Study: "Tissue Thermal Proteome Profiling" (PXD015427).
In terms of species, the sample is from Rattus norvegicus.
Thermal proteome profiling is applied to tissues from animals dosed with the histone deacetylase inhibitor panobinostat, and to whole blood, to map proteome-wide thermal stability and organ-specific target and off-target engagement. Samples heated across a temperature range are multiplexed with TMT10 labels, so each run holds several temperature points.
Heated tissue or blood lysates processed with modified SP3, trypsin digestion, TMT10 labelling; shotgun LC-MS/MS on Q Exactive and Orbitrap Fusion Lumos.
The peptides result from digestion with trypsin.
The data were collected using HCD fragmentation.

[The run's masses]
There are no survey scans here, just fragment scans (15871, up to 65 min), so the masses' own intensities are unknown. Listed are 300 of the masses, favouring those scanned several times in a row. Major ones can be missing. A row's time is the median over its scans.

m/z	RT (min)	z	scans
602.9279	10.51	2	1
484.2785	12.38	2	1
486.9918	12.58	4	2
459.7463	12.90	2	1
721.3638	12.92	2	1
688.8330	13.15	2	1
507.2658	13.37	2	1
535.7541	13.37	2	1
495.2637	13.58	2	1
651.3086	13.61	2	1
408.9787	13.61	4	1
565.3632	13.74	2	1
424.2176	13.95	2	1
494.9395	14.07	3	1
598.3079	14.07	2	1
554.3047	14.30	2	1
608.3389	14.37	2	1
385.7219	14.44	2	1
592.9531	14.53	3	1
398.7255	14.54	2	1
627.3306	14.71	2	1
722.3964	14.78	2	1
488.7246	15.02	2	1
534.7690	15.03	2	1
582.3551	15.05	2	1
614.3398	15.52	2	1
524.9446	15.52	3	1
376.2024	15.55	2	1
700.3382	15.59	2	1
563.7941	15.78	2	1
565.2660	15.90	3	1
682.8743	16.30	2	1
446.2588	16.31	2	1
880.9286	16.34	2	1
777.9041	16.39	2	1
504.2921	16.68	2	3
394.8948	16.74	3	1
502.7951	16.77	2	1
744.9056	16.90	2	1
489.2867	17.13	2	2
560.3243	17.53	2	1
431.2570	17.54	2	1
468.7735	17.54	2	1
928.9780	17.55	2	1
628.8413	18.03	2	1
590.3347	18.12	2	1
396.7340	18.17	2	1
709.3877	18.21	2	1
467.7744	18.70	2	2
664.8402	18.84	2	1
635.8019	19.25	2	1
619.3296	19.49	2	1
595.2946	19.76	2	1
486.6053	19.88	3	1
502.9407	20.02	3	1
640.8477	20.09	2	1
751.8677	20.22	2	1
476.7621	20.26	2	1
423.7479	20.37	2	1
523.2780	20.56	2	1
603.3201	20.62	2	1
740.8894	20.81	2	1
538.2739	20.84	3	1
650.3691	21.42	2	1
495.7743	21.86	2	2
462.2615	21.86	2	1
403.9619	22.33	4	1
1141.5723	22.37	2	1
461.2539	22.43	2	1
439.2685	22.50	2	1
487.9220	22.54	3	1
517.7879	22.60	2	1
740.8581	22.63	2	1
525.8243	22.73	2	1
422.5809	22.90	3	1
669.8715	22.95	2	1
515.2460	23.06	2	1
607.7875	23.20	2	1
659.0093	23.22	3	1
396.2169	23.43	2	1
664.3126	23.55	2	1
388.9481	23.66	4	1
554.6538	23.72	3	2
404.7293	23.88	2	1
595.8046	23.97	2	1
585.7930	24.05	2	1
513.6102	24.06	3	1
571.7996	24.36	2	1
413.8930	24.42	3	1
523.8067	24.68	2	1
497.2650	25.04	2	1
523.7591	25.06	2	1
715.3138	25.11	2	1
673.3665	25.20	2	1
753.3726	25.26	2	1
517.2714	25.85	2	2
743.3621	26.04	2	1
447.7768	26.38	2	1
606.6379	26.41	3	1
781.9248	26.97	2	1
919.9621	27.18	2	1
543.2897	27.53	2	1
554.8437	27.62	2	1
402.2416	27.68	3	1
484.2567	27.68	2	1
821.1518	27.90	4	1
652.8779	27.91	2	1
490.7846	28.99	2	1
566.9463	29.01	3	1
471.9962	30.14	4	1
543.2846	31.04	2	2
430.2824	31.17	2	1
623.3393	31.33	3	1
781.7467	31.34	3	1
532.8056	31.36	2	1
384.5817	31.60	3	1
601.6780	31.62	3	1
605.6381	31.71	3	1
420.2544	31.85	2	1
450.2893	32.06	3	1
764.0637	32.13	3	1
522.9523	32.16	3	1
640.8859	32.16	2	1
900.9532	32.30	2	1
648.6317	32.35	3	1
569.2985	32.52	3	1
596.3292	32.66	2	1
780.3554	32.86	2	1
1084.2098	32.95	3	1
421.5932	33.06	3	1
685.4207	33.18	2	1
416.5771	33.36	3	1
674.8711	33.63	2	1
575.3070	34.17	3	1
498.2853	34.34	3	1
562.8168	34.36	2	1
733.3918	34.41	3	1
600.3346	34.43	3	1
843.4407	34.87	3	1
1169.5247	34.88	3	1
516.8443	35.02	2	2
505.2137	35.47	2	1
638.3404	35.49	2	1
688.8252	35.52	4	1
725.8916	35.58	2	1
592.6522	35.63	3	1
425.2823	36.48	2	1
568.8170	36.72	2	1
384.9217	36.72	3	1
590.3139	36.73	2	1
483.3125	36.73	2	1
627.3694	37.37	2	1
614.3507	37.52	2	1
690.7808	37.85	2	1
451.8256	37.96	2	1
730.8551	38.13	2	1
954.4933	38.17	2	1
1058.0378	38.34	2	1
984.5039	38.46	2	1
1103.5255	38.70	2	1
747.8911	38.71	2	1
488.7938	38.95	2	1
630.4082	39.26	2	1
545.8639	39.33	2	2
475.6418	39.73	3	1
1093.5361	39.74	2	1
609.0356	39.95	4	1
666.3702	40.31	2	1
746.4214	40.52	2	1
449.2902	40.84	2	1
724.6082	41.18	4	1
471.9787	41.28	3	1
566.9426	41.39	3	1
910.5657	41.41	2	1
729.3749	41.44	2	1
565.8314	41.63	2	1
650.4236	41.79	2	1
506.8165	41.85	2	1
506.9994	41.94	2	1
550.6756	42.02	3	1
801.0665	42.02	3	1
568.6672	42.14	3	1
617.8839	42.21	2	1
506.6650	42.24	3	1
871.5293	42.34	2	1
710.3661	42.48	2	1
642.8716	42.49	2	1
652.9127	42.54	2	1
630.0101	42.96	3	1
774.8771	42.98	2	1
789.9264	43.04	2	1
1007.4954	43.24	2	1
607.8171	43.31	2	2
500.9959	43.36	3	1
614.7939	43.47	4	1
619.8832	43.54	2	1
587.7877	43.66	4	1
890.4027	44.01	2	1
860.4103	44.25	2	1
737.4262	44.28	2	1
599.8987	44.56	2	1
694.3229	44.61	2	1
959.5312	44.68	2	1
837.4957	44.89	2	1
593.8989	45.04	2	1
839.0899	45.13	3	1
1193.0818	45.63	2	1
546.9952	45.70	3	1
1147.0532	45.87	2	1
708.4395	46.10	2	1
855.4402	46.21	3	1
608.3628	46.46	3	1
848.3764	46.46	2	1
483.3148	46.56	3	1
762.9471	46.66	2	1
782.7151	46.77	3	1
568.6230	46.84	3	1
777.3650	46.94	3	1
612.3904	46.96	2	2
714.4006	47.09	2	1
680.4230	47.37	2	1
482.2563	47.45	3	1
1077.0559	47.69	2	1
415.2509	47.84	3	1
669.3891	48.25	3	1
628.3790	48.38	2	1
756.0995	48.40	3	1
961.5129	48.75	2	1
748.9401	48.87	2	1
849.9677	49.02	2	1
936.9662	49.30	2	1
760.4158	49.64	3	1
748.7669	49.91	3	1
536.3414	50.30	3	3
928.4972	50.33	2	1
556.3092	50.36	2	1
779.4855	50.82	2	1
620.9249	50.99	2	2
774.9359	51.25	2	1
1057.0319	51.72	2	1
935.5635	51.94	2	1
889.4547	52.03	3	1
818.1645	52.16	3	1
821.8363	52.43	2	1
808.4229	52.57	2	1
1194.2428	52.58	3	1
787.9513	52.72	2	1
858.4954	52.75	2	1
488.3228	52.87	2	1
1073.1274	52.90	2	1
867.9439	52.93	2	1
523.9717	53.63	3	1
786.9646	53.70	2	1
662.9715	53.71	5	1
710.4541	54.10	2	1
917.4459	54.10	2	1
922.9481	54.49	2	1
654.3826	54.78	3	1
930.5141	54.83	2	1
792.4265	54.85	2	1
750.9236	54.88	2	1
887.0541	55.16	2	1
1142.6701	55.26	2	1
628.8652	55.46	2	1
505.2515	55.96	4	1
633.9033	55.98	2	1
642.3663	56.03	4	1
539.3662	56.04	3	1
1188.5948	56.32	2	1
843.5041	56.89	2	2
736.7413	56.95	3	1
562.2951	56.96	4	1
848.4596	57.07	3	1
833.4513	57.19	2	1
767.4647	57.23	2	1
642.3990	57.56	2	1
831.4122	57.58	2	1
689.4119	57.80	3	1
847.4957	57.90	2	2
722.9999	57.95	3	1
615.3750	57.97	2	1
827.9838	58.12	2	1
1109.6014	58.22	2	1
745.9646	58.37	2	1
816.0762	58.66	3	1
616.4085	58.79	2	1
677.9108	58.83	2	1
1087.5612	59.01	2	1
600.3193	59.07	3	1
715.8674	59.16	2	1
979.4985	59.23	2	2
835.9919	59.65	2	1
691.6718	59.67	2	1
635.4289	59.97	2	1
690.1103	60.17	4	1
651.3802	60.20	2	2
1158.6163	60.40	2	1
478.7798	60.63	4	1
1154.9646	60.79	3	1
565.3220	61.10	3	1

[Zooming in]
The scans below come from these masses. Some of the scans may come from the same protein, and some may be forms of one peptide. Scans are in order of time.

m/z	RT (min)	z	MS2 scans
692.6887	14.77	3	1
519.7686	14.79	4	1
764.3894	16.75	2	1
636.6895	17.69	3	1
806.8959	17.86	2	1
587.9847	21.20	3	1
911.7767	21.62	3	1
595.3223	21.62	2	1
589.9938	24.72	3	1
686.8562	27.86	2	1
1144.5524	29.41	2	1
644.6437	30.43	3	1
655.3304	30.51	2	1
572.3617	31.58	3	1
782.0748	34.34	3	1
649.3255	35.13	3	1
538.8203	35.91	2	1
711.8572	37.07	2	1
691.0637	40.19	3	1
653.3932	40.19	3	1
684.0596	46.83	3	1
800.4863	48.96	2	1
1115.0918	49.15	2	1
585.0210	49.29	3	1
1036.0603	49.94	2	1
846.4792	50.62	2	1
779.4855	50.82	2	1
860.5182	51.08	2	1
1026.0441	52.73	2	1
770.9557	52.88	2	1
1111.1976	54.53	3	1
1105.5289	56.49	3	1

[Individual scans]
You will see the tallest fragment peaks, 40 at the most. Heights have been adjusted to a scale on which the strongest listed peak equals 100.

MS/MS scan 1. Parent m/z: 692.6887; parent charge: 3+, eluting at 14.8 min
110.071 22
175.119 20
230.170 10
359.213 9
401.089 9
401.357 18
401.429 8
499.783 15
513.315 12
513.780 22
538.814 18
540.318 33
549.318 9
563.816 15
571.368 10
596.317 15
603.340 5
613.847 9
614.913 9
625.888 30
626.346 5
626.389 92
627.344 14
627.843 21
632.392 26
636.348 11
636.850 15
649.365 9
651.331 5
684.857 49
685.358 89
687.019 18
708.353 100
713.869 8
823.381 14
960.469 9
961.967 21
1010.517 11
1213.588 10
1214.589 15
Peptide: (+229.16)-EQRPGSAAVQN(+0.98)GPAGHNR 0.90
Protein: Raftlin lipid raft linker 1 (Rftn1, A0ABK0M184)
Peaks accounted for:
110.071 → imm H
175.119 → y1
230.170 → tag ion
359.213 → b1
513.780 → b8^2
626.346 → b3-NH3
627.344 → b10^2
627.843 → b10^2+i
651.331 → y6
684.857 → b11^2
687.019 → p-NH3^3
708.353 → y7
823.381 → y8

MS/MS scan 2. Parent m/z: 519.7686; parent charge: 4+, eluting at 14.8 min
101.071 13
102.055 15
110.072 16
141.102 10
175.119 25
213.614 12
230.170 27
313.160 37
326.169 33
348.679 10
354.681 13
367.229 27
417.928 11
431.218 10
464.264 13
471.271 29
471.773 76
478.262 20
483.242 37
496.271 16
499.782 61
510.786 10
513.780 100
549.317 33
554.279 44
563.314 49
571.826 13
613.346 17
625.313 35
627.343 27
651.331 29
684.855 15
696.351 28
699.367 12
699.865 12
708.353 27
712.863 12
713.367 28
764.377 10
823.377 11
Same neutral mass as scan 1, at another charge and at about the same time. Shared peaks include that scan's b8^2, b10^2, b11^2, y1, y6, y7 and y8.
Peptide: (+229.16)-EQRPGSAAVQN(+0.98)GPAGHNR 0.99
Protein: Raftlin lipid raft linker 1 (Rftn1, A0ABK0M184)
Peaks accounted for:
101.071 → imm Q
102.055 → imm E
110.072 → imm H
175.119 → y1
213.614 → y3^2
230.170 → tag ion
326.169 → y6^2
354.681 → y7^2
478.262 → b7^2
483.242 → y4
513.780 → b8^2
554.279 → y5
563.314 → b9^2
627.343 → b10^2
651.331 → y6
684.855 → b11^2
708.353 → y7
713.367 → b12^2
823.377 → y8

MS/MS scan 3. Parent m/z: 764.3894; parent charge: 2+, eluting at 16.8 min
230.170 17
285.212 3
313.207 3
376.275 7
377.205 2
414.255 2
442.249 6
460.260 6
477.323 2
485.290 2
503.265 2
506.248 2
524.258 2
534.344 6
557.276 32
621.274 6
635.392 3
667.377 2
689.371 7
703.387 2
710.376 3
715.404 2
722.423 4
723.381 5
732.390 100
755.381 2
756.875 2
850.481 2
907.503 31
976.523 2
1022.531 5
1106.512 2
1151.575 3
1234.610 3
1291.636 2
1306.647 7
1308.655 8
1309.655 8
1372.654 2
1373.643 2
Peptide: (+229.16)-M(+15.99)EN(+0.98)GQSTGTK(+229.16) 0.99
Protein: Poly(U)-binding-splicing factor PUF60 (Puf60, Q9WV25)
Peaks accounted for:
230.170 → tag ion
376.275 → y1
377.205 → b1
442.249 → b2-CH4SO
477.323 → y2
506.248 → b2
534.344 → y3
557.276 → b3-CH4SO
621.274 → b3
635.392 → y4
722.423 → y5
732.390 → p-CH4SO^2
755.381 → p-H2O^2
850.481 → y6
907.503 → y7
1022.531 → y8
1151.575 → y9

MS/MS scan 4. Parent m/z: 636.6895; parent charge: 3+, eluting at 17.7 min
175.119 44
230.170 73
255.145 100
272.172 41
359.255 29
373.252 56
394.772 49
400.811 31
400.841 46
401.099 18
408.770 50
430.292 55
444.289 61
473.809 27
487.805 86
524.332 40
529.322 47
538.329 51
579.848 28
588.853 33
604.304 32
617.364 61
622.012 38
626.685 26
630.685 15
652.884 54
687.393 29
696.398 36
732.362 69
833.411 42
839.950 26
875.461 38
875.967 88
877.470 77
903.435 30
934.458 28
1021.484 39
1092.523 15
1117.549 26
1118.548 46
Peptide: (+229.16)-K(+229.16)GTAASTTGASASSPR 0.99
Protein: Treacher Collins Franceschetti syndrome 1, homolog (Predicted), isoform CRA_a (Tcof1_predicted, A6IXE0)
Peaks accounted for:
175.119 → y1
230.170 → tag ion
255.145 → y2-NH3
272.172 → y2
373.252 → b3^2
408.770 → b4^2
444.289 → b5^2
487.805 → b6^2
529.322 → b7-H2O^2
538.329 → b7^2
579.848 → b8-H2O^2
588.853 → b8^2
604.304 → y6
617.364 → b9^2
630.685 → p-H2O^3
652.884 → b10^2
687.393 → b11-H2O^2
696.398 → b11^2
732.362 → y8
833.411 → y9
934.458 → y10
1021.484 → y11
1092.523 → y12

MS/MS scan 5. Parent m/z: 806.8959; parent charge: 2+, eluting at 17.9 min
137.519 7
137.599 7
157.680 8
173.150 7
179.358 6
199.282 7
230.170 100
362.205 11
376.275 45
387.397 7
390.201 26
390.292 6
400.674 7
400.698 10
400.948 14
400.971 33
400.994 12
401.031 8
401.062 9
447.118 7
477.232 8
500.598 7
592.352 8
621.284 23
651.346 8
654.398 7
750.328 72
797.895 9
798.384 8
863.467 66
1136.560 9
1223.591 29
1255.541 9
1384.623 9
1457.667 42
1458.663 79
Peptide: (+229.16)-C(+57.02)SGSEPSSSEK(+229.16) 0.99
Protein: Microspherule protein 1 (Mcrs1, G3V9E0)
Peaks accounted for:
230.170 → tag ion
362.205 → a1
376.275 → y1
390.201 → b1
477.232 → b2
592.352 → y3
621.284 → b4
750.328 → b5
797.895 → p-H2O^2
798.384 → p-NH3^2
863.467 → y6
1136.560 → y9
1223.591 → y10

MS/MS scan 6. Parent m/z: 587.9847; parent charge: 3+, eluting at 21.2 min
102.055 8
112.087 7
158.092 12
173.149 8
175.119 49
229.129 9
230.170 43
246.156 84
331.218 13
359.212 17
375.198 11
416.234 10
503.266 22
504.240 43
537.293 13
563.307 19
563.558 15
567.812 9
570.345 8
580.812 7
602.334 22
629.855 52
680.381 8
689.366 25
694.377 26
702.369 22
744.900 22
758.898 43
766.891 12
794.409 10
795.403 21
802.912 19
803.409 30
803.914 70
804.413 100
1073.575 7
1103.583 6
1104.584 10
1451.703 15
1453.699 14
Peptide: (+229.16)-EGSVSPK(+229.16)DEEAR 0.99
Protein: Thioredoxin-related transmembrane protein 4 (Tmx4, G3V912)
Peaks accounted for:
102.055 → imm E
112.087 → imm R-NH3
158.092 → y1-NH3
175.119 → y1
229.129 → y2-NH3
230.170 → tag ion
246.156 → y2
331.218 → a1
359.212 → b1
375.198 → y3
416.234 → b2
503.266 → b3
504.240 → y4
537.293 → y7^2
570.345 → int PK(+229.16)D
580.812 → y8^2
602.334 → b4
629.855 → b8^2
689.366 → b5
694.377 → b9^2
702.369 → y11^2
758.898 → b10^2
794.409 → b11^2
1073.575 → y7

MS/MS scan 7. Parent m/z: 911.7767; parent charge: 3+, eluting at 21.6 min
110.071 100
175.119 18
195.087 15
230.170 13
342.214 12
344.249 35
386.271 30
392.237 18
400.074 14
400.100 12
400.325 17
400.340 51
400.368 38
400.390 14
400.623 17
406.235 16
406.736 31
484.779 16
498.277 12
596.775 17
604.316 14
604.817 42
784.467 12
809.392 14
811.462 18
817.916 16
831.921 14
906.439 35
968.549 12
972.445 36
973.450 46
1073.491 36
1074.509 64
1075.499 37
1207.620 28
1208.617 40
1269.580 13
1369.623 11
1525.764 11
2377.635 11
Peptide: (+229.16)-RPGAAEPSPDGTTGHTYNQYTQR 0.90
Protein: Fibronectin (Fn1, P04937)
Peaks accounted for:
110.071 → imm H
175.119 → y1
230.170 → tag ion
386.271 → b1
406.235 → b6^2
498.277 → b8^2
596.775 → y9-H2O^2
604.316 → b10^2
809.392 → y6
811.462 → b6
972.445 → y7
1073.491 → y8
1075.499 → b19-NH3^2
1207.620 → b10
1208.617 → b10+i

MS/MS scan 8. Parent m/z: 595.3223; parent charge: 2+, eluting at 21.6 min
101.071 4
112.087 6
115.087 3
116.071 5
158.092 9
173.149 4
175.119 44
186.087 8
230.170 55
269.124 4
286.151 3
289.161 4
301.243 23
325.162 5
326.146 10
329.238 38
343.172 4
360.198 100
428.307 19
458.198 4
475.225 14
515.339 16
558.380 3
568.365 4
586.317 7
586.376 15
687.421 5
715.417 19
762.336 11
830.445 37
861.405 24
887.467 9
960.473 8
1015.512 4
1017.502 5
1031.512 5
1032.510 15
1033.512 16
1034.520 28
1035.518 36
Peptide: (+229.16)-VVSAEDGQR 0.99
Protein: GTP-binding protein Rab-3D (Rab3d, Q63942)
Peaks accounted for:
101.071 → imm Q
112.087 → imm R-NH3
158.092 → y1-NH3
175.119 → y1
186.087 → int GQ
230.170 → tag ion
286.151 → y2-NH3
301.243 → a1
329.238 → b1
343.172 → y3-NH3
360.198 → y3
428.307 → b2
458.198 → y4-NH3
475.225 → y4
515.339 → b3
558.380 → a4
568.365 → b4-H2O
586.317 → p-H2O^2
586.376 → b4
687.421 → a5
715.417 → b5
762.336 → y7
830.445 → b6
861.405 → y8
887.467 → b7

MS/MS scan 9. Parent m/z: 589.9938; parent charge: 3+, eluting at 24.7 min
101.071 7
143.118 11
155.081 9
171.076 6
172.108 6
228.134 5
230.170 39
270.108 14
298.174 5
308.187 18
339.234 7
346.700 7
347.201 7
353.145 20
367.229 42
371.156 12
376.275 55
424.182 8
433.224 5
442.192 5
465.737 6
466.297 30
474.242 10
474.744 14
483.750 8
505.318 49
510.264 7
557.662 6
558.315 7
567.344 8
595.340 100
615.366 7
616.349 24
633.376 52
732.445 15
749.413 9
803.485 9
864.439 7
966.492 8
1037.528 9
Peptide: (+229.16)-HVEPGN(+0.98)TAVQEK(+229.16) 0.98
Protein: Hydroxyacylglutathione hydrolase, mitochondrial (Hagh, O35952)
Peaks accounted for:
101.071 → imm Q
155.081 → int PG
228.134 → int VQ
230.170 → tag ion
270.108 → int PGN(+0.98)
298.174 → b3^2
308.187 → y3-H2O^2
339.234 → a1
346.700 → b4^2
367.229 → b1
371.156 → int PGN(+0.98)T
376.275 → y1
442.192 → int PGN(+0.98)TA
466.297 → b2
474.242 → b7-H2O^2
505.318 → y2
567.344 → a3
595.340 → b3
615.366 → y3-H2O
616.349 → y3-NH3
633.376 → y3
732.445 → y4
749.413 → b5
803.485 → y5
864.439 → b6

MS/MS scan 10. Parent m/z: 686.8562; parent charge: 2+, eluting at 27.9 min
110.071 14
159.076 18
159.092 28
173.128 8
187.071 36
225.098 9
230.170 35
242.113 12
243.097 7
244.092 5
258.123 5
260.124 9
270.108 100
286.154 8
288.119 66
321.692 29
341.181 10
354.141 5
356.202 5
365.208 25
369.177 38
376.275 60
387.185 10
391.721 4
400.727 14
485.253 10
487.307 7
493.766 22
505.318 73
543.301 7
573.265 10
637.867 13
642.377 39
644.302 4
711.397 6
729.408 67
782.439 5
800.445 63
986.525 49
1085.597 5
Peptide: DATVWASHEK(+229.16) 0.99
Protein: Serine hydroxymethyltransferase (Shmt1, Q6TXG7)
Peaks accounted for:
110.071 → imm H
159.076 → a2
159.092 → imm W
187.071 → b2
225.098 → int SH
230.170 → tag ion
258.123 → int WA
260.124 → a3
270.108 → b3-H2O
286.154 → int VW
288.119 → b3
354.141 → int SHE
369.177 → b4-H2O
376.275 → y1
387.185 → b4
391.721 → y5-H2O^2
400.727 → y5^2
485.253 → y6-NH3^2
487.307 → y2-H2O
493.766 → y6^2
505.318 → y2
543.301 → y7^2
573.265 → b5
642.377 → y3
644.302 → b6
711.397 → y4-H2O
729.408 → y4
782.439 → y5-H2O
800.445 → y5
986.525 → y6
1085.597 → y7

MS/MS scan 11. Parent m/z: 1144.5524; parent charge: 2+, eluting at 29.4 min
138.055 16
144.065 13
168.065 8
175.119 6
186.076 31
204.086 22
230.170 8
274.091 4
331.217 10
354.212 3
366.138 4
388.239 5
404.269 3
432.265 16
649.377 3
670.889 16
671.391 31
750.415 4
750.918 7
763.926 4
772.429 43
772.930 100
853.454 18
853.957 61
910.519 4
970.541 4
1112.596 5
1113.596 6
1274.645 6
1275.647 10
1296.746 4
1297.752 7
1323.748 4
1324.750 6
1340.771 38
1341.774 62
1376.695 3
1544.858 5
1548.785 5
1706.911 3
Peptide: (+229.16)-TTPPTAATPVR with O-linked sugar of composition HexNAc1Hex1NeuAc2 (+947.323 Da); the site is not settled 0.90
Protein: Fibronectin (Fn1, P04937)
Peaks accounted for:
138.055 → ox HexNAc fragment
144.065 → ox HexNAc fragment
168.065 → ox HexNAc-2H2O
175.119 → y1
186.076 → ox HexNAc-H2O
204.086 → ox HexNAc
230.170 → tag ion
274.091 → ox NeuAc-H2O
331.217 → b1
354.212 → y3-NH3
366.138 → ox HexHexNAc
404.269 → a2
432.265 → b2
670.889 → Y0^2
772.429 → Y1^2
970.541 → b8
1340.771 → Y0
1341.774 → Y0+i

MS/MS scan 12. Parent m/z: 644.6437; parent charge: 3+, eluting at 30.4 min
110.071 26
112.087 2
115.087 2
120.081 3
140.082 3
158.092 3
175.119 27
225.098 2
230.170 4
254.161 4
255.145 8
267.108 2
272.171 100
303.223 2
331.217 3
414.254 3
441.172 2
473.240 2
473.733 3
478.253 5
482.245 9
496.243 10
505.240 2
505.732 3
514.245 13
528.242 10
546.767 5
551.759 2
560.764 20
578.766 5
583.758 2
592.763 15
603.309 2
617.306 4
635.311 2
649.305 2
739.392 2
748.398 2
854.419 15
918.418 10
Peptide: (+229.16)-TM(+15.99)PGGNDHEIFTDPR 0.99
Protein: Phosphomannomutase (Pmm2, B5DF46)
Peaks accounted for:
110.071 → imm H
112.087 → imm R-NH3
120.081 → imm F
158.092 → y1-NH3
175.119 → y1
230.170 → tag ion
254.161 → y2-H2O
255.145 → y2-NH3
267.108 → int HE
272.171 → y2
303.223 → a1
331.217 → b1
414.254 → b2-CH4SO
441.172 → int PGGND
478.253 → b2
528.242 → b8^2
583.758 → b9-H2O^2
592.763 → b9^2
617.306 → y5-H2O
635.311 → y5
649.305 → b10^2
739.392 → b6-CH4SO
748.398 → y6
854.419 → b7-CH4SO
918.418 → b7

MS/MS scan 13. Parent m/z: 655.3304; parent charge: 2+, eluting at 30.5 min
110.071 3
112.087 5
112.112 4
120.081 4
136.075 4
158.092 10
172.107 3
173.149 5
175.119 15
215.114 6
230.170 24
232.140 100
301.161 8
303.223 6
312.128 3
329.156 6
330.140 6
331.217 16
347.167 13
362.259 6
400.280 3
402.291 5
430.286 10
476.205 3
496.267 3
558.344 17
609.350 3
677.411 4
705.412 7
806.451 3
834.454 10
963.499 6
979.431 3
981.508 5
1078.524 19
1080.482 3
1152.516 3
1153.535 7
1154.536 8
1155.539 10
Peptide: (+229.16)-TVQFEEN(+0.98)GR 0.99
Protein: T-complex protein 1 subunit gamma (Cct3, Q6P502)
Peaks accounted for:
112.087 → imm R-NH3
120.081 → imm F
158.092 → y1-NH3
175.119 → y1
215.114 → y2-NH3
230.170 → tag ion
232.140 → y2
303.223 → a1
329.156 → y3-H2O
330.140 → y3-NH3
331.217 → b1
347.167 → y3
402.291 → a2
430.286 → b2
476.205 → y4
558.344 → b3
705.412 → b4
834.454 → b5
963.499 → b6
1078.524 → b7

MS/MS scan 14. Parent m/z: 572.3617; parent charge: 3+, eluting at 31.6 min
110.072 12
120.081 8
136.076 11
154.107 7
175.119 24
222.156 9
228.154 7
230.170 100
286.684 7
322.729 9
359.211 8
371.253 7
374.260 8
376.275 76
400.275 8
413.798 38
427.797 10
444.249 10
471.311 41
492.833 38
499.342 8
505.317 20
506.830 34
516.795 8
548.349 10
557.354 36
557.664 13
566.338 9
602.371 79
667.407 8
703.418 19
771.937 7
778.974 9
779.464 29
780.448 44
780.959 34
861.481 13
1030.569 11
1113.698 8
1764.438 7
Peptide: (+229.16)-K(+229.16)GPISATPEK(+229.16) 0.99
Protein: Treacher Collins Franceschetti syndrome 1, homolog (Predicted), isoform CRA_a (Tcof1_predicted, A6IXE0)
Peaks accounted for:
230.170 → tag ion
322.729 → b2^2
371.253 → b3^2
376.275 → y1
427.797 → b4^2
471.311 → b5^2
505.317 → y2
506.830 → b6^2
548.349 → b7-H2O^2
557.354 → b7^2
602.371 → y3
703.418 → y4
861.481 → y6
1113.698 → b7

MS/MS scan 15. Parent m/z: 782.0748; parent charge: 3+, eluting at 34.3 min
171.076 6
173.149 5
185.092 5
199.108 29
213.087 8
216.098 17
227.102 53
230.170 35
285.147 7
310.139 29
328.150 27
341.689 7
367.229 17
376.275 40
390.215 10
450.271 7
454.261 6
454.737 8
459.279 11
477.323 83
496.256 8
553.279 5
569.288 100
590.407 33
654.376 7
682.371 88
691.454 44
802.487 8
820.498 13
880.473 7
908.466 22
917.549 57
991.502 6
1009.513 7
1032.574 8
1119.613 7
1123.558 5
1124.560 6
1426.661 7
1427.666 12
Peptide: (+229.16)-HSDLPETNTSDPETLTK(+229.16) with an M+1 precursor 0.99
Protein: ATP-binding cassette, subfamily G (WHITE), member 3 (Abcg3l1, D4A896)
Peaks accounted for:
185.092 → int DP-CO
199.108 → int PE-CO
213.087 → int DP
216.098 → int TN
227.102 → int PE
230.170 → tag ion
285.147 → b3^2
310.139 → int PET-H2O
328.150 → int PET
341.689 → b4^2
367.229 → b1
376.275 → y1
390.215 → b5^2
450.271 → y6-H2O^2
454.261 → b2
454.737 → b6^2
459.279 → y6^2
477.323 → y2
496.256 → b7-H2O^2
553.279 → b8-H2O^2
569.288 → b3
590.407 → y3
654.376 → a4
682.371 → b4
691.454 → y4
802.487 → y5-H2O
820.498 → y5
880.473 → a6
908.466 → b6
917.549 → y6
991.502 → b7-H2O
1009.513 → b7
1032.574 → y7
1119.613 → y8
1123.558 → b8
1124.560 → b8+i
1426.661 → b11
1427.666 → b11+i

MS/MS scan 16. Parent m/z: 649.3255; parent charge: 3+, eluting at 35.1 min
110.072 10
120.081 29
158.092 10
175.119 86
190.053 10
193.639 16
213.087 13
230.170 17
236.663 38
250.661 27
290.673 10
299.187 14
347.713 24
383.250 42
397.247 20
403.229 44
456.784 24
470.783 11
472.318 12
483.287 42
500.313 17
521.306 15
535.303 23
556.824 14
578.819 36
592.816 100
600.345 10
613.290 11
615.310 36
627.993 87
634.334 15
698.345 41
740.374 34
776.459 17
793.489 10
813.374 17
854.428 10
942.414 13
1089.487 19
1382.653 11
Peptide: (+229.16)-RNPPVFEDM(+15.99)PDIDR 0.99
Protein: Interleukin-18 (Il18, A0A8I5ZXP8)
Peaks accounted for:
120.081 → imm F
158.092 → y1-NH3
175.119 → y1
193.639 → b1^2
213.087 → int PD
230.170 → tag ion
250.661 → b2^2
290.673 → b3-NH3^2
299.187 → b3^2
347.713 → b4^2
397.247 → b5^2
403.229 → y3
470.783 → b6^2
472.318 → a2
483.287 → b2-NH3
500.313 → b2
535.303 → b7^2
592.816 → b8^2
615.310 → y5
627.993 → p-CH4SO^3
698.345 → y6-CH4SO
776.459 → b5-NH3
793.489 → b5
813.374 → y7-CH4SO
942.414 → y8-CH4SO
1089.487 → y9-CH4SO
1382.653 → y12-CH4SO

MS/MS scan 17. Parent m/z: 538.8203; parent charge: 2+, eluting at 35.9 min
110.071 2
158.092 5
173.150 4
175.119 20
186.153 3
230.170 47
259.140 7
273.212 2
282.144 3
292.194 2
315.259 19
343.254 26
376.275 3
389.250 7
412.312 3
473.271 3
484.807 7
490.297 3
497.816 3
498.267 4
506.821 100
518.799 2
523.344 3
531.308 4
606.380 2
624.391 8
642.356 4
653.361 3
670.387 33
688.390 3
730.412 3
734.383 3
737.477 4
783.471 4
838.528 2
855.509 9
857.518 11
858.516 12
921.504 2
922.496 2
Peptide: (+229.16)-LPM(+15.99)TITR 0.99
Protein: ATP-binding cassette, subfamily G (WHITE), member 3 (Abcg3l1, D4A896)
Peaks accounted for:
158.092 → y1-NH3
175.119 → y1
230.170 → tag ion
259.140 → y2-NH3
315.259 → a1
343.254 → b1
389.250 → y3
412.312 → a2
473.271 → y4-NH3
490.297 → y4
506.821 → p-CH4SO^2
523.344 → b3-CH4SO
624.391 → b4-CH4SO
670.387 → y6-CH4SO
688.390 → b4
734.383 → y6
737.477 → b5-CH4SO
838.528 → b6-CH4SO

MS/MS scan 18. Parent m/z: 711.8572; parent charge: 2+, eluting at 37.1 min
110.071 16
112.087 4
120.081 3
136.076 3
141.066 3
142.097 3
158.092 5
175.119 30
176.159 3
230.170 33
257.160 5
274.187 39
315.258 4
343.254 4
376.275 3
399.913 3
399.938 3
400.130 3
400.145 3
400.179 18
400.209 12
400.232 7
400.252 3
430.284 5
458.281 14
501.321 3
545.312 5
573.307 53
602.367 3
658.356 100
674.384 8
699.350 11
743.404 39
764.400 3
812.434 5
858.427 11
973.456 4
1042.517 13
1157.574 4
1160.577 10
Peptide: none found

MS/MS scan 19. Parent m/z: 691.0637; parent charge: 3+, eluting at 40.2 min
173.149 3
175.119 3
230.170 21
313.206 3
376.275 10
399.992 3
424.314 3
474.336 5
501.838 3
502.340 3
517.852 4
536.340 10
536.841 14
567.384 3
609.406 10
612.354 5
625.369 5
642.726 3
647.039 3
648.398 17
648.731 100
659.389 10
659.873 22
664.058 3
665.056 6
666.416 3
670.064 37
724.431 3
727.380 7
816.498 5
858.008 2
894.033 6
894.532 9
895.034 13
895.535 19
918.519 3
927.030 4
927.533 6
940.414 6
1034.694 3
Peptide: (+229.16)-M(+15.99)ALDDM(+15.99)VSTLK(+229.16)K(+229.16) 0.90
Protein: T-complex protein 1 subunit gamma (Cct3, Q6P502)
Peaks accounted for:
230.170 → tag ion
376.275 → y1
474.336 → y4^2
517.852 → y5^2
567.384 → y6^2
612.354 → b4-CH4SO
727.380 → b5-CH4SO
1034.694 → y5

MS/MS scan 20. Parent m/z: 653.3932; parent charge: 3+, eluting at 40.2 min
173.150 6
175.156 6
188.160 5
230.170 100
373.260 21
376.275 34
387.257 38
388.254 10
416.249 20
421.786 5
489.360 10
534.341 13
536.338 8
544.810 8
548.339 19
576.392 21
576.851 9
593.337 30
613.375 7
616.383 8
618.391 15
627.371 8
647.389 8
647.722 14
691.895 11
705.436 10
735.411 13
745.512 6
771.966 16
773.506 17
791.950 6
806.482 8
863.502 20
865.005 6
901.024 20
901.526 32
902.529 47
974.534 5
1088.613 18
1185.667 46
Peptide: (+229.16)-WK(+229.16)PPQGTESIK(+229.16) 0.99
Protein: Poly(U)-binding-splicing factor PUF60 (Puf60, Q9WV25)
Peaks accounted for:
230.170 → tag ion
376.275 → y1
387.257 → b2^2
388.254 → a1
416.249 → b1
489.360 → y2
544.810 → y8^2
548.339 → b5^2
576.392 → y3
576.851 → b6^2
593.337 → y9^2
627.371 → b7^2
647.389 → p-H2O^3
647.722 → p-NH3^3
691.895 → b8^2
705.436 → y4
735.411 → b9^2
745.512 → a2
771.966 → y10^2
773.506 → b2
791.950 → b10^2
806.482 → y5
863.502 → y6
974.534 → y7-NH3
1088.613 → y8
1185.667 → y9

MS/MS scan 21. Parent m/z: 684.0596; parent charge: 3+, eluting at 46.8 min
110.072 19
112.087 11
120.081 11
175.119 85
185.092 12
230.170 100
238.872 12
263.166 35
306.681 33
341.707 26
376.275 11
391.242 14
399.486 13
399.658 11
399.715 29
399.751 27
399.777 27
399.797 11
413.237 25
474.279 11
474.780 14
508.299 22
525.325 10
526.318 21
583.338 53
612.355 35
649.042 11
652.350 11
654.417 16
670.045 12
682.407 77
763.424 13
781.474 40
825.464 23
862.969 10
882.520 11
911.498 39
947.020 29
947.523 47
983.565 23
Peptide: (+229.16)-PAQGVVTTLENVSPPRR 0.99
Protein: Fibronectin (Fn1, P04937)
Peaks accounted for:
112.087 → imm R-NH3
175.119 → y1
185.092 → int SP
230.170 → tag ion
263.166 → y4^2
306.681 → y5^2
413.237 → y7^2
525.325 → y4
526.318 → b3
583.338 → b4
612.355 → y5
654.417 → a5
682.407 → b5
781.474 → b6
825.464 → y7
882.520 → b7
983.565 → b8

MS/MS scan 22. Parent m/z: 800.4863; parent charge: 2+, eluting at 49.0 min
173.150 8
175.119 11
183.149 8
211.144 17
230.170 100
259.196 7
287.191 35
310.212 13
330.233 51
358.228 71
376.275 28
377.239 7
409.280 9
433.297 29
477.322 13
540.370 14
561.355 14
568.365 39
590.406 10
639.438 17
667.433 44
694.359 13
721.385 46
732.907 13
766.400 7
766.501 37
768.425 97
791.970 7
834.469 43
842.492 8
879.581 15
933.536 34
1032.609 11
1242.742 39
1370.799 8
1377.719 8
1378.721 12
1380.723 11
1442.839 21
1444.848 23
Peptide: (+229.16)-GAPLVVIC(+57.02)QGK(+229.16) 0.99
Protein: Isoform 2 of Dihydropyrimidinase-related protein 3 (Dpysl3, Q62952-2) (or a close relative)
Peaks accounted for:
183.149 → int PL-CO
211.144 → int PL
230.170 → tag ion
259.196 → a1
287.191 → b1
310.212 → int PLV
330.233 → a2
358.228 → b2
376.275 → y1
409.280 → int PLVV
433.297 → y2
540.370 → a4
561.355 → y3
568.365 → b4
639.438 → a5
667.433 → b5
721.385 → y4
766.501 → b6
791.970 → p-NH3^2
834.469 → y5
879.581 → b7
933.536 → y6
1032.609 → y7
1242.742 → y9

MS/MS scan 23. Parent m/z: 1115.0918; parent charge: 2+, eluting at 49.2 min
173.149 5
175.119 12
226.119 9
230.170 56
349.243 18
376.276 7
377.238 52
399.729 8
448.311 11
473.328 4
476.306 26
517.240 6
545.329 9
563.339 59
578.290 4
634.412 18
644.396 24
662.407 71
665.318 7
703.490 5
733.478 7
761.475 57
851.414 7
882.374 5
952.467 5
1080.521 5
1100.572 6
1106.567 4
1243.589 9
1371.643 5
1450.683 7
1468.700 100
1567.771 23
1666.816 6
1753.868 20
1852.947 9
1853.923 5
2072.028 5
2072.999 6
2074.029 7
Peptide: (+229.16)-FVSVVPQYQTSVSSAGSTR 0.99
Protein: Raftlin lipid raft linker 1 (Rftn1, A0ABK0M184)
Peaks accounted for:
175.119 → y1
226.119 → int PQ
230.170 → tag ion
349.243 → a1
377.238 → b1
448.311 → a2
476.306 → b2
517.240 → int PQYQ
545.329 → b3-H2O
563.339 → b3
578.290 → y6
634.412 → a4
644.396 → b4-H2O
662.407 → b4
665.318 → y7
733.478 → a5
761.475 → b5
851.414 → y9
952.467 → y10
1080.521 → y11
1106.567 → p-NH3^2
1243.589 → y12
1371.643 → y13
1450.683 → y14-H2O
1468.700 → y14
1567.771 → y15
1753.868 → y17
1852.947 → y18

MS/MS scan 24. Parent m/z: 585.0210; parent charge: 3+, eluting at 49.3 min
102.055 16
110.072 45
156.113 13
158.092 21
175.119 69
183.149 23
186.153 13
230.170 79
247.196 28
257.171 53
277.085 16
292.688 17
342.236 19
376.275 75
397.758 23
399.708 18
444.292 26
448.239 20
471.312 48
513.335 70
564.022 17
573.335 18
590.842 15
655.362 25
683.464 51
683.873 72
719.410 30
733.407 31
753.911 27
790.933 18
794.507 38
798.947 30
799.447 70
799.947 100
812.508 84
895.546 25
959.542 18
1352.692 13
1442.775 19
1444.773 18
Peptide: (+229.16)-LQLVEM(+15.99)PLAHK(+229.16) 0.99
Protein: Serpin H1 (Serpinh1, P29457)
Peaks accounted for:
102.055 → imm E
110.072 → imm H
230.170 → tag ion
257.171 → y2^2
292.688 → y3^2
376.275 → y1
397.758 → y5^2
471.312 → b2
513.335 → y2
683.464 → b4
794.507 → y5
812.508 → b5
895.546 → b6-CH4SO
959.542 → b6

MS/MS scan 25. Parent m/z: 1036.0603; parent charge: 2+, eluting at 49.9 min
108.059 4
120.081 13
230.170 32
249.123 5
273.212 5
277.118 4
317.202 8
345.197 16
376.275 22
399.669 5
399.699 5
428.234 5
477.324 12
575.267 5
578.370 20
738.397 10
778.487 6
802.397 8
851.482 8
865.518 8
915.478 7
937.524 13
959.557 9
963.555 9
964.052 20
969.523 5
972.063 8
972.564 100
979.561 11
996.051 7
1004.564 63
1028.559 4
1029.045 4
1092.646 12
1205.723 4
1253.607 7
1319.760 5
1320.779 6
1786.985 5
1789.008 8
Peptide: (+229.16)-DM(+15.99)M(+15.99)LNIINSSITTK(+229.16) 0.99
Protein: T-complex protein 1 subunit gamma (Cct3, Q6P502)
Peaks accounted for:
230.170 → tag ion
317.202 → a1
345.197 → b1
376.275 → y1
428.234 → b2-CH4SO
477.324 → y2
575.267 → b3-CH4SO
578.370 → y3
778.487 → y5
802.397 → b5-CH4SO
865.518 → y6
915.478 → b6-CH4SO
979.561 → y7
1028.559 → b7-CH4SO
1092.646 → y8
1205.723 → y9
1319.760 → y10

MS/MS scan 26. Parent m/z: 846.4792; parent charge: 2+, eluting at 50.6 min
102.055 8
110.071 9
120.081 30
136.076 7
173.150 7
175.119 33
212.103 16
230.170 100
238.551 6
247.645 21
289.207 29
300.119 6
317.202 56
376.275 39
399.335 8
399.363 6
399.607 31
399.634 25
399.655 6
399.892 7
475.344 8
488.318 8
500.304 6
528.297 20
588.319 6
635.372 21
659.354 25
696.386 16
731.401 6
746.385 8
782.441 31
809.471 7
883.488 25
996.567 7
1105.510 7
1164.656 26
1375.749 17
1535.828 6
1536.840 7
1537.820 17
Peptide: (+229.16)-SPNPALTFC(+57.02)VK(+229.16) 0.99
Protein: Pleckstrin homology-like domain family B member 1 (Phldb1, Q63312)
Peaks accounted for:
120.081 → imm F
212.103 → int PN
230.170 → tag ion
289.207 → a1
317.202 → b1
376.275 → y1
475.344 → y2
500.304 → a3
528.297 → b3
635.372 → y3
696.386 → b5
782.441 → y4
809.471 → b6
883.488 → y5
996.567 → y6
1164.656 → y8
1375.749 → y10
Probable co-eluting peptide: (+229.16)-DSGVASETEIAFFC(+57.02)GEDYRR, charge 3, m/z 846.73; its peaks: y1 175.119, b4 588.319, b5 659.354, b6 746.385, b9 1105.510

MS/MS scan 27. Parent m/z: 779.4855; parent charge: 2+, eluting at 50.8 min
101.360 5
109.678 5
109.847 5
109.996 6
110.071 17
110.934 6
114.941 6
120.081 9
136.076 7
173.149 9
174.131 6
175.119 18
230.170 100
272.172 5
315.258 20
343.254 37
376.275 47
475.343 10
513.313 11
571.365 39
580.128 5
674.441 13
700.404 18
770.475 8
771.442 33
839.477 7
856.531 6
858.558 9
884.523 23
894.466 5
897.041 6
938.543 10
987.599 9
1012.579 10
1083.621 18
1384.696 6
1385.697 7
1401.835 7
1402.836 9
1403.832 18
Peptide: (+229.16)-LLDEAIQAVK(+229.16) 0.99
Protein: Vacuolar protein sorting-associated protein 35 (Vps35, A0A8I6AI89)
Peaks accounted for:
230.170 → tag ion
315.258 → a1
343.254 → b1
376.275 → y1
475.343 → y2
571.365 → b3
674.441 → y4
700.404 → b4
770.475 → p-H2O^2
771.442 → b5
856.531 → a6
858.558 → y6
884.523 → b6
987.599 → y7
1012.579 → b7
1083.621 → b8

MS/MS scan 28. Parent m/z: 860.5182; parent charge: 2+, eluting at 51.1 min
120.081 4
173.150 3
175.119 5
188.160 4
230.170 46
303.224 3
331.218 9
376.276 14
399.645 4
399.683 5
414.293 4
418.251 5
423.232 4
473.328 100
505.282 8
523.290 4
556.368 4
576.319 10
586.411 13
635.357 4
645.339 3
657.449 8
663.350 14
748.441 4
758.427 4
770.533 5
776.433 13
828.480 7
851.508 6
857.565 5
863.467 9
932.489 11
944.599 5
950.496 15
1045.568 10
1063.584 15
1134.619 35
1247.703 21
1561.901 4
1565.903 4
Peptide: (+229.16)-TSSASLSSLALPK(+229.16) 0.99
Protein: Treacher Collins Franceschetti syndrome 1, homolog (Predicted), isoform CRA_a (Tcof1_predicted, A6IXE0)
Peaks accounted for:
230.170 → tag ion
303.224 → a1
331.218 → b1
376.276 → y1
418.251 → b2
473.328 → y2
505.282 → b3
576.319 → b4
586.411 → y3
635.357 → a5
645.339 → b5-H2O
657.449 → y4
663.350 → b5
748.441 → a6
758.427 → b6-H2O
770.533 → y5
776.433 → b6
851.508 → p-H2O^2
857.565 → y6
863.467 → b7
932.489 → b8-H2O
944.599 → y7
950.496 → b8
1045.568 → b9-H2O
1063.584 → b9
1134.619 → b10
1247.703 → b11

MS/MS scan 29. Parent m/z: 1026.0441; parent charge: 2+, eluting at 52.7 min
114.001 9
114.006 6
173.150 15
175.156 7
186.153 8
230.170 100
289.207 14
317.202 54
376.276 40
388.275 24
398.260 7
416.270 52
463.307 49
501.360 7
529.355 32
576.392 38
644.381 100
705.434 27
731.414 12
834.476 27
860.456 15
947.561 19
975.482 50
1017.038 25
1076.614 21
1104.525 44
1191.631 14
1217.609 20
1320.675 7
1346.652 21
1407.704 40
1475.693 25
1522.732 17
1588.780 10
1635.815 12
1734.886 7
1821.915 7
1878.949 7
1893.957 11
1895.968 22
Peptide: (+229.16)-SVLDSEDEIEELSK(+229.16) 0.99
Protein: Chitinase domain-containing protein 1 (Chid1, A0JPQ9)
Peaks accounted for:
230.170 → tag ion
289.207 → a1
317.202 → b1
376.276 → y1
388.275 → a2
398.260 → b2-H2O
416.270 → b2
463.307 → y2
501.360 → a3
529.355 → b3
576.392 → y3
644.381 → b4
705.434 → y4
731.414 → b5
834.476 → y5
860.456 → b6
947.561 → y6
975.482 → b7
1017.038 → p-H2O^2
1104.525 → b8
1191.631 → y8
1217.609 → b9
1320.675 → y9
1346.652 → b10
1407.704 → y10
1475.693 → b11
1522.732 → y11
1588.780 → b12
1635.815 → y12
1734.886 → y13

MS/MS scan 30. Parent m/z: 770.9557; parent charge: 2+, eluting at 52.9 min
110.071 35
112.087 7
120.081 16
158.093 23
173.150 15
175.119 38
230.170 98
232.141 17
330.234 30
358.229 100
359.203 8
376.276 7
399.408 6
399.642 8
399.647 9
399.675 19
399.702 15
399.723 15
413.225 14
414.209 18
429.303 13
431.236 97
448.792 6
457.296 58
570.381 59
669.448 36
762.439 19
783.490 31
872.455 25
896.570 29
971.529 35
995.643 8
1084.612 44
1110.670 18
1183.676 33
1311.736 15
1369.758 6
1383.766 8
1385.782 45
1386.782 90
Peptide: (+229.16)-QVIVNLVDQAGR 0.99
Protein: Inositol polyphosphate-5-phosphatase F (Inpp5f, A0A8I5ZLP4)
Peaks accounted for:
112.087 → imm R-NH3
158.093 → y1-NH3
175.119 → y1
230.170 → tag ion
232.141 → y2
330.234 → a1
358.229 → b1
413.225 → y4-H2O
414.209 → y4-NH3
429.303 → a2
431.236 → y4
457.296 → b2
570.381 → b3
669.448 → b4
762.439 → p-NH3^2
783.490 → b5
872.455 → y8
896.570 → b6
971.529 → y9
995.643 → b7
1084.612 → y10
1110.670 → b8
1183.676 → y11

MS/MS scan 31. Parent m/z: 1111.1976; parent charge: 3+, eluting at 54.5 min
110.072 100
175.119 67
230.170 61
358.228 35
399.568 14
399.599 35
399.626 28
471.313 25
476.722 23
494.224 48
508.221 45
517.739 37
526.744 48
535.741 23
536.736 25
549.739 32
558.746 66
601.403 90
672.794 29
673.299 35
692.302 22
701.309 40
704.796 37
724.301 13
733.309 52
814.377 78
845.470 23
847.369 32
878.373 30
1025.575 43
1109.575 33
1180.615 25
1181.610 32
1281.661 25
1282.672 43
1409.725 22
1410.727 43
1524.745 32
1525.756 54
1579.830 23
Peptide: (+229.16)-AGM(+15.99)EEDHTYEGLNIDQTATYEDIVTLR with an M+2 precursor 0.95
Protein: B-cell antigen receptor complex-associated protein beta chain (Cd79b, A6HK39)
Peaks accounted for:
110.072 → imm H
175.119 → y1
230.170 → tag ion
358.228 → b2
508.221 → b7^2
549.739 → b8-H2O^2
558.746 → b8^2
601.403 → y5
704.796 → b10^2
724.301 → b11-H2O^2
733.309 → b11^2
814.377 → b6-CH4SO
845.470 → y7
878.373 → b6
1109.575 → y9
1180.615 → y10
1181.610 → y10+i
1281.661 → y11
1282.672 → y11+i
1409.725 → y12
1410.727 → y12+i
1524.745 → y13
1525.756 → y13+i

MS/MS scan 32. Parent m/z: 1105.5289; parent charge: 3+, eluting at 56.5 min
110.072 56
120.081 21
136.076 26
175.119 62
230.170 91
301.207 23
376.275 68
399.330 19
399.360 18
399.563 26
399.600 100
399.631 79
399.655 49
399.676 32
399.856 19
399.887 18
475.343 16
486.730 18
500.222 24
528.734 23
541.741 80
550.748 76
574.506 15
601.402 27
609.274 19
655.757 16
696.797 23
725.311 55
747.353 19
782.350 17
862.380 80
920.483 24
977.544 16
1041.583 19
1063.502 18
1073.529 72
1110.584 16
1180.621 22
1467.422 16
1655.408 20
Peptide: (+229.16)-AGMEEDHTYEGLNIDQTATYEDIVTLR with an M+1 precursor 0.85 / none of these 0.15
Protein: B-cell antigen receptor complex-associated protein beta chain (Cd79b, A6HK39)
Peaks accounted for:
110.072 → imm H
136.076 → imm Y
175.119 → y1
230.170 → tag ion
301.207 → b1
500.222 → b7^2
541.741 → b8-H2O^2
550.748 → b8^2
601.402 → y5
696.797 → b10^2
725.311 → b11^2
747.353 → b5
862.380 → b6
1180.621 → y10

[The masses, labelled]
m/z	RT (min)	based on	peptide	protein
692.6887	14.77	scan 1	(+229.16)-EQRPGSAAVQN(+0.98)GPAGHNR	Rftn1
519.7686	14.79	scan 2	(+229.16)-EQRPGSAAVQN(+0.98)GPAGHNR	Rftn1
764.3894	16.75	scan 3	(+229.16)-M(+15.99)EN(+0.98)GQSTGTK(+229.16)	Puf60
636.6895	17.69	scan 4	(+229.16)-K(+229.16)GTAASTTGASASSPR	Treacher Collins Franceschetti syndrome 1, homolog (Predicted), isoform CRA_a (A6IXE0)
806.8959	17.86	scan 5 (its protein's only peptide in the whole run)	(+229.16)-C(+57.02)SGSEPSSSEK(+229.16)	Mcrs1 (rests on one peptide)
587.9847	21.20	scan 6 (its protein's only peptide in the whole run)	(+229.16)-EGSVSPK(+229.16)DEEAR	Tmx4 (rests on one peptide)
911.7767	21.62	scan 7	(+229.16)-RPGAAEPSPDGTTGHTYNQYTQR	Fn1
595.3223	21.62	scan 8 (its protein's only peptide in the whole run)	(+229.16)-VVSAEDGQR	Rab3d (rests on one peptide)
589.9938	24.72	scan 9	(+229.16)-HVEPGN(+0.98)TAVQEK(+229.16)	Hagh
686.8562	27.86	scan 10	DATVWASHEK(+229.16)	Shmt1
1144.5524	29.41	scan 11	(+229.16)-TTPPTAATPVR and O-linked sugar of composition HexNAc1Hex1NeuAc2 (+947.323 Da), position not fixed by the fragments	Fn1
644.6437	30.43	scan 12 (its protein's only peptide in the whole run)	(+229.16)-TM(+15.99)PGGNDHEIFTDPR	Pmm2 (rests on one peptide)
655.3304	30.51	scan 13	(+229.16)-TVQFEEN(+0.98)GR	Cct3
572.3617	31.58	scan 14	(+229.16)-K(+229.16)GPISATPEK(+229.16)	Treacher Collins Franceschetti syndrome 1, homolog (Predicted), isoform CRA_a (A6IXE0)
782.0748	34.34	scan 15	(+229.16)-HSDLPETNTSDPETLTK(+229.16) with an M+1 precursor	Abcg3l1
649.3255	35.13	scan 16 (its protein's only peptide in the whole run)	(+229.16)-RNPPVFEDM(+15.99)PDIDR	Il18 (rests on one peptide)
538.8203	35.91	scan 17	(+229.16)-LPM(+15.99)TITR	Abcg3l1
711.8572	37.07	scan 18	unknown	-
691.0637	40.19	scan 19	(+229.16)-M(+15.99)ALDDM(+15.99)VSTLK(+229.16)K(+229.16)	Cct3
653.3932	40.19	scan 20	(+229.16)-WK(+229.16)PPQGTESIK(+229.16)	Puf60
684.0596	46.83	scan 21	(+229.16)-PAQGVVTTLENVSPPRR	Fn1
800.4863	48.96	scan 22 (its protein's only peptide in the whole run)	(+229.16)-GAPLVVIC(+57.02)QGK(+229.16)	Dpysl3 (or a close relative) (rests on one peptide)
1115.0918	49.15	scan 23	(+229.16)-FVSVVPQYQTSVSSAGSTR	Rftn1
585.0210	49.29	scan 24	(+229.16)-LQLVEM(+15.99)PLAHK(+229.16)	Serpinh1
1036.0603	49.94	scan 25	(+229.16)-DM(+15.99)M(+15.99)LNIINSSITTK(+229.16)	Cct3
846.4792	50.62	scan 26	(+229.16)-SPNPALTFC(+57.02)VK(+229.16)	Phldb1
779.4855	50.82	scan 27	(+229.16)-LLDEAIQAVK(+229.16)	Vps35
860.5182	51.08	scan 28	(+229.16)-TSSASLSSLALPK(+229.16)	Treacher Collins Franceschetti syndrome 1, homolog (Predicted), isoform CRA_a (A6IXE0)
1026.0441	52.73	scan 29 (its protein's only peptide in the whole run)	(+229.16)-SVLDSEDEIEELSK(+229.16)	Chid1 (rests on one peptide)
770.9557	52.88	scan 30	(+229.16)-QVIVNLVDQAGR	Inpp5f
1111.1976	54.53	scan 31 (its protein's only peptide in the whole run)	(+229.16)-AGM(+15.99)EEDHTYEGLNIDQTATYEDIVTLR with an M+2 precursor	Cd79b (rests on one peptide)
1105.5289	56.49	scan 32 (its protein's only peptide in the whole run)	(+229.16)-AGMEEDHTYEGLNIDQTATYEDIVTLR with an M+1 precursor	Cd79b (rests on one peptide)

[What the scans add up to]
- Scans 1, 2 and 23: 2 peptides of Raftlin lipid raft linker 1 (Rftn1, A0ABK0M184). These scans cover residues 172-190 and 525-542 of its 568 residues.
- Scans 3 and 20: 2 peptides of Poly(U)-binding-splicing factor PUF60 (Puf60, Q9WV25). These scans cover residues 38-58 of its 564 residues.
- Scans 4, 14 and 28: 3 peptides of Treacher Collins Franceschetti syndrome 1, homolog (Predicted), isoform CRA_a (Tcof1_predicted, A6IXE0). These scans cover residues 301-310, 555-570 and 576-588 of its 1395 residues.
- Scans 7, 11 and 21: 3 peptides of Fibronectin (Fn1, P04937). These scans cover residues 1893-1909, 2150-2160 and 2425-2447 of its 2477 residues.
- Scans 13, 19 and 25: 3 peptides of T-complex protein 1 subunit gamma (Cct3, Q6P502). These scans cover residues 128-139, 150-163 and 182-190 of its 545 residues.
- Scans 15 and 17: 2 peptides of ATP-binding cassette, subfamily G (WHITE), member 3 (Abcg3l1, D4A896). These scans cover residues 17-33 and 148-154 of its 658 residues.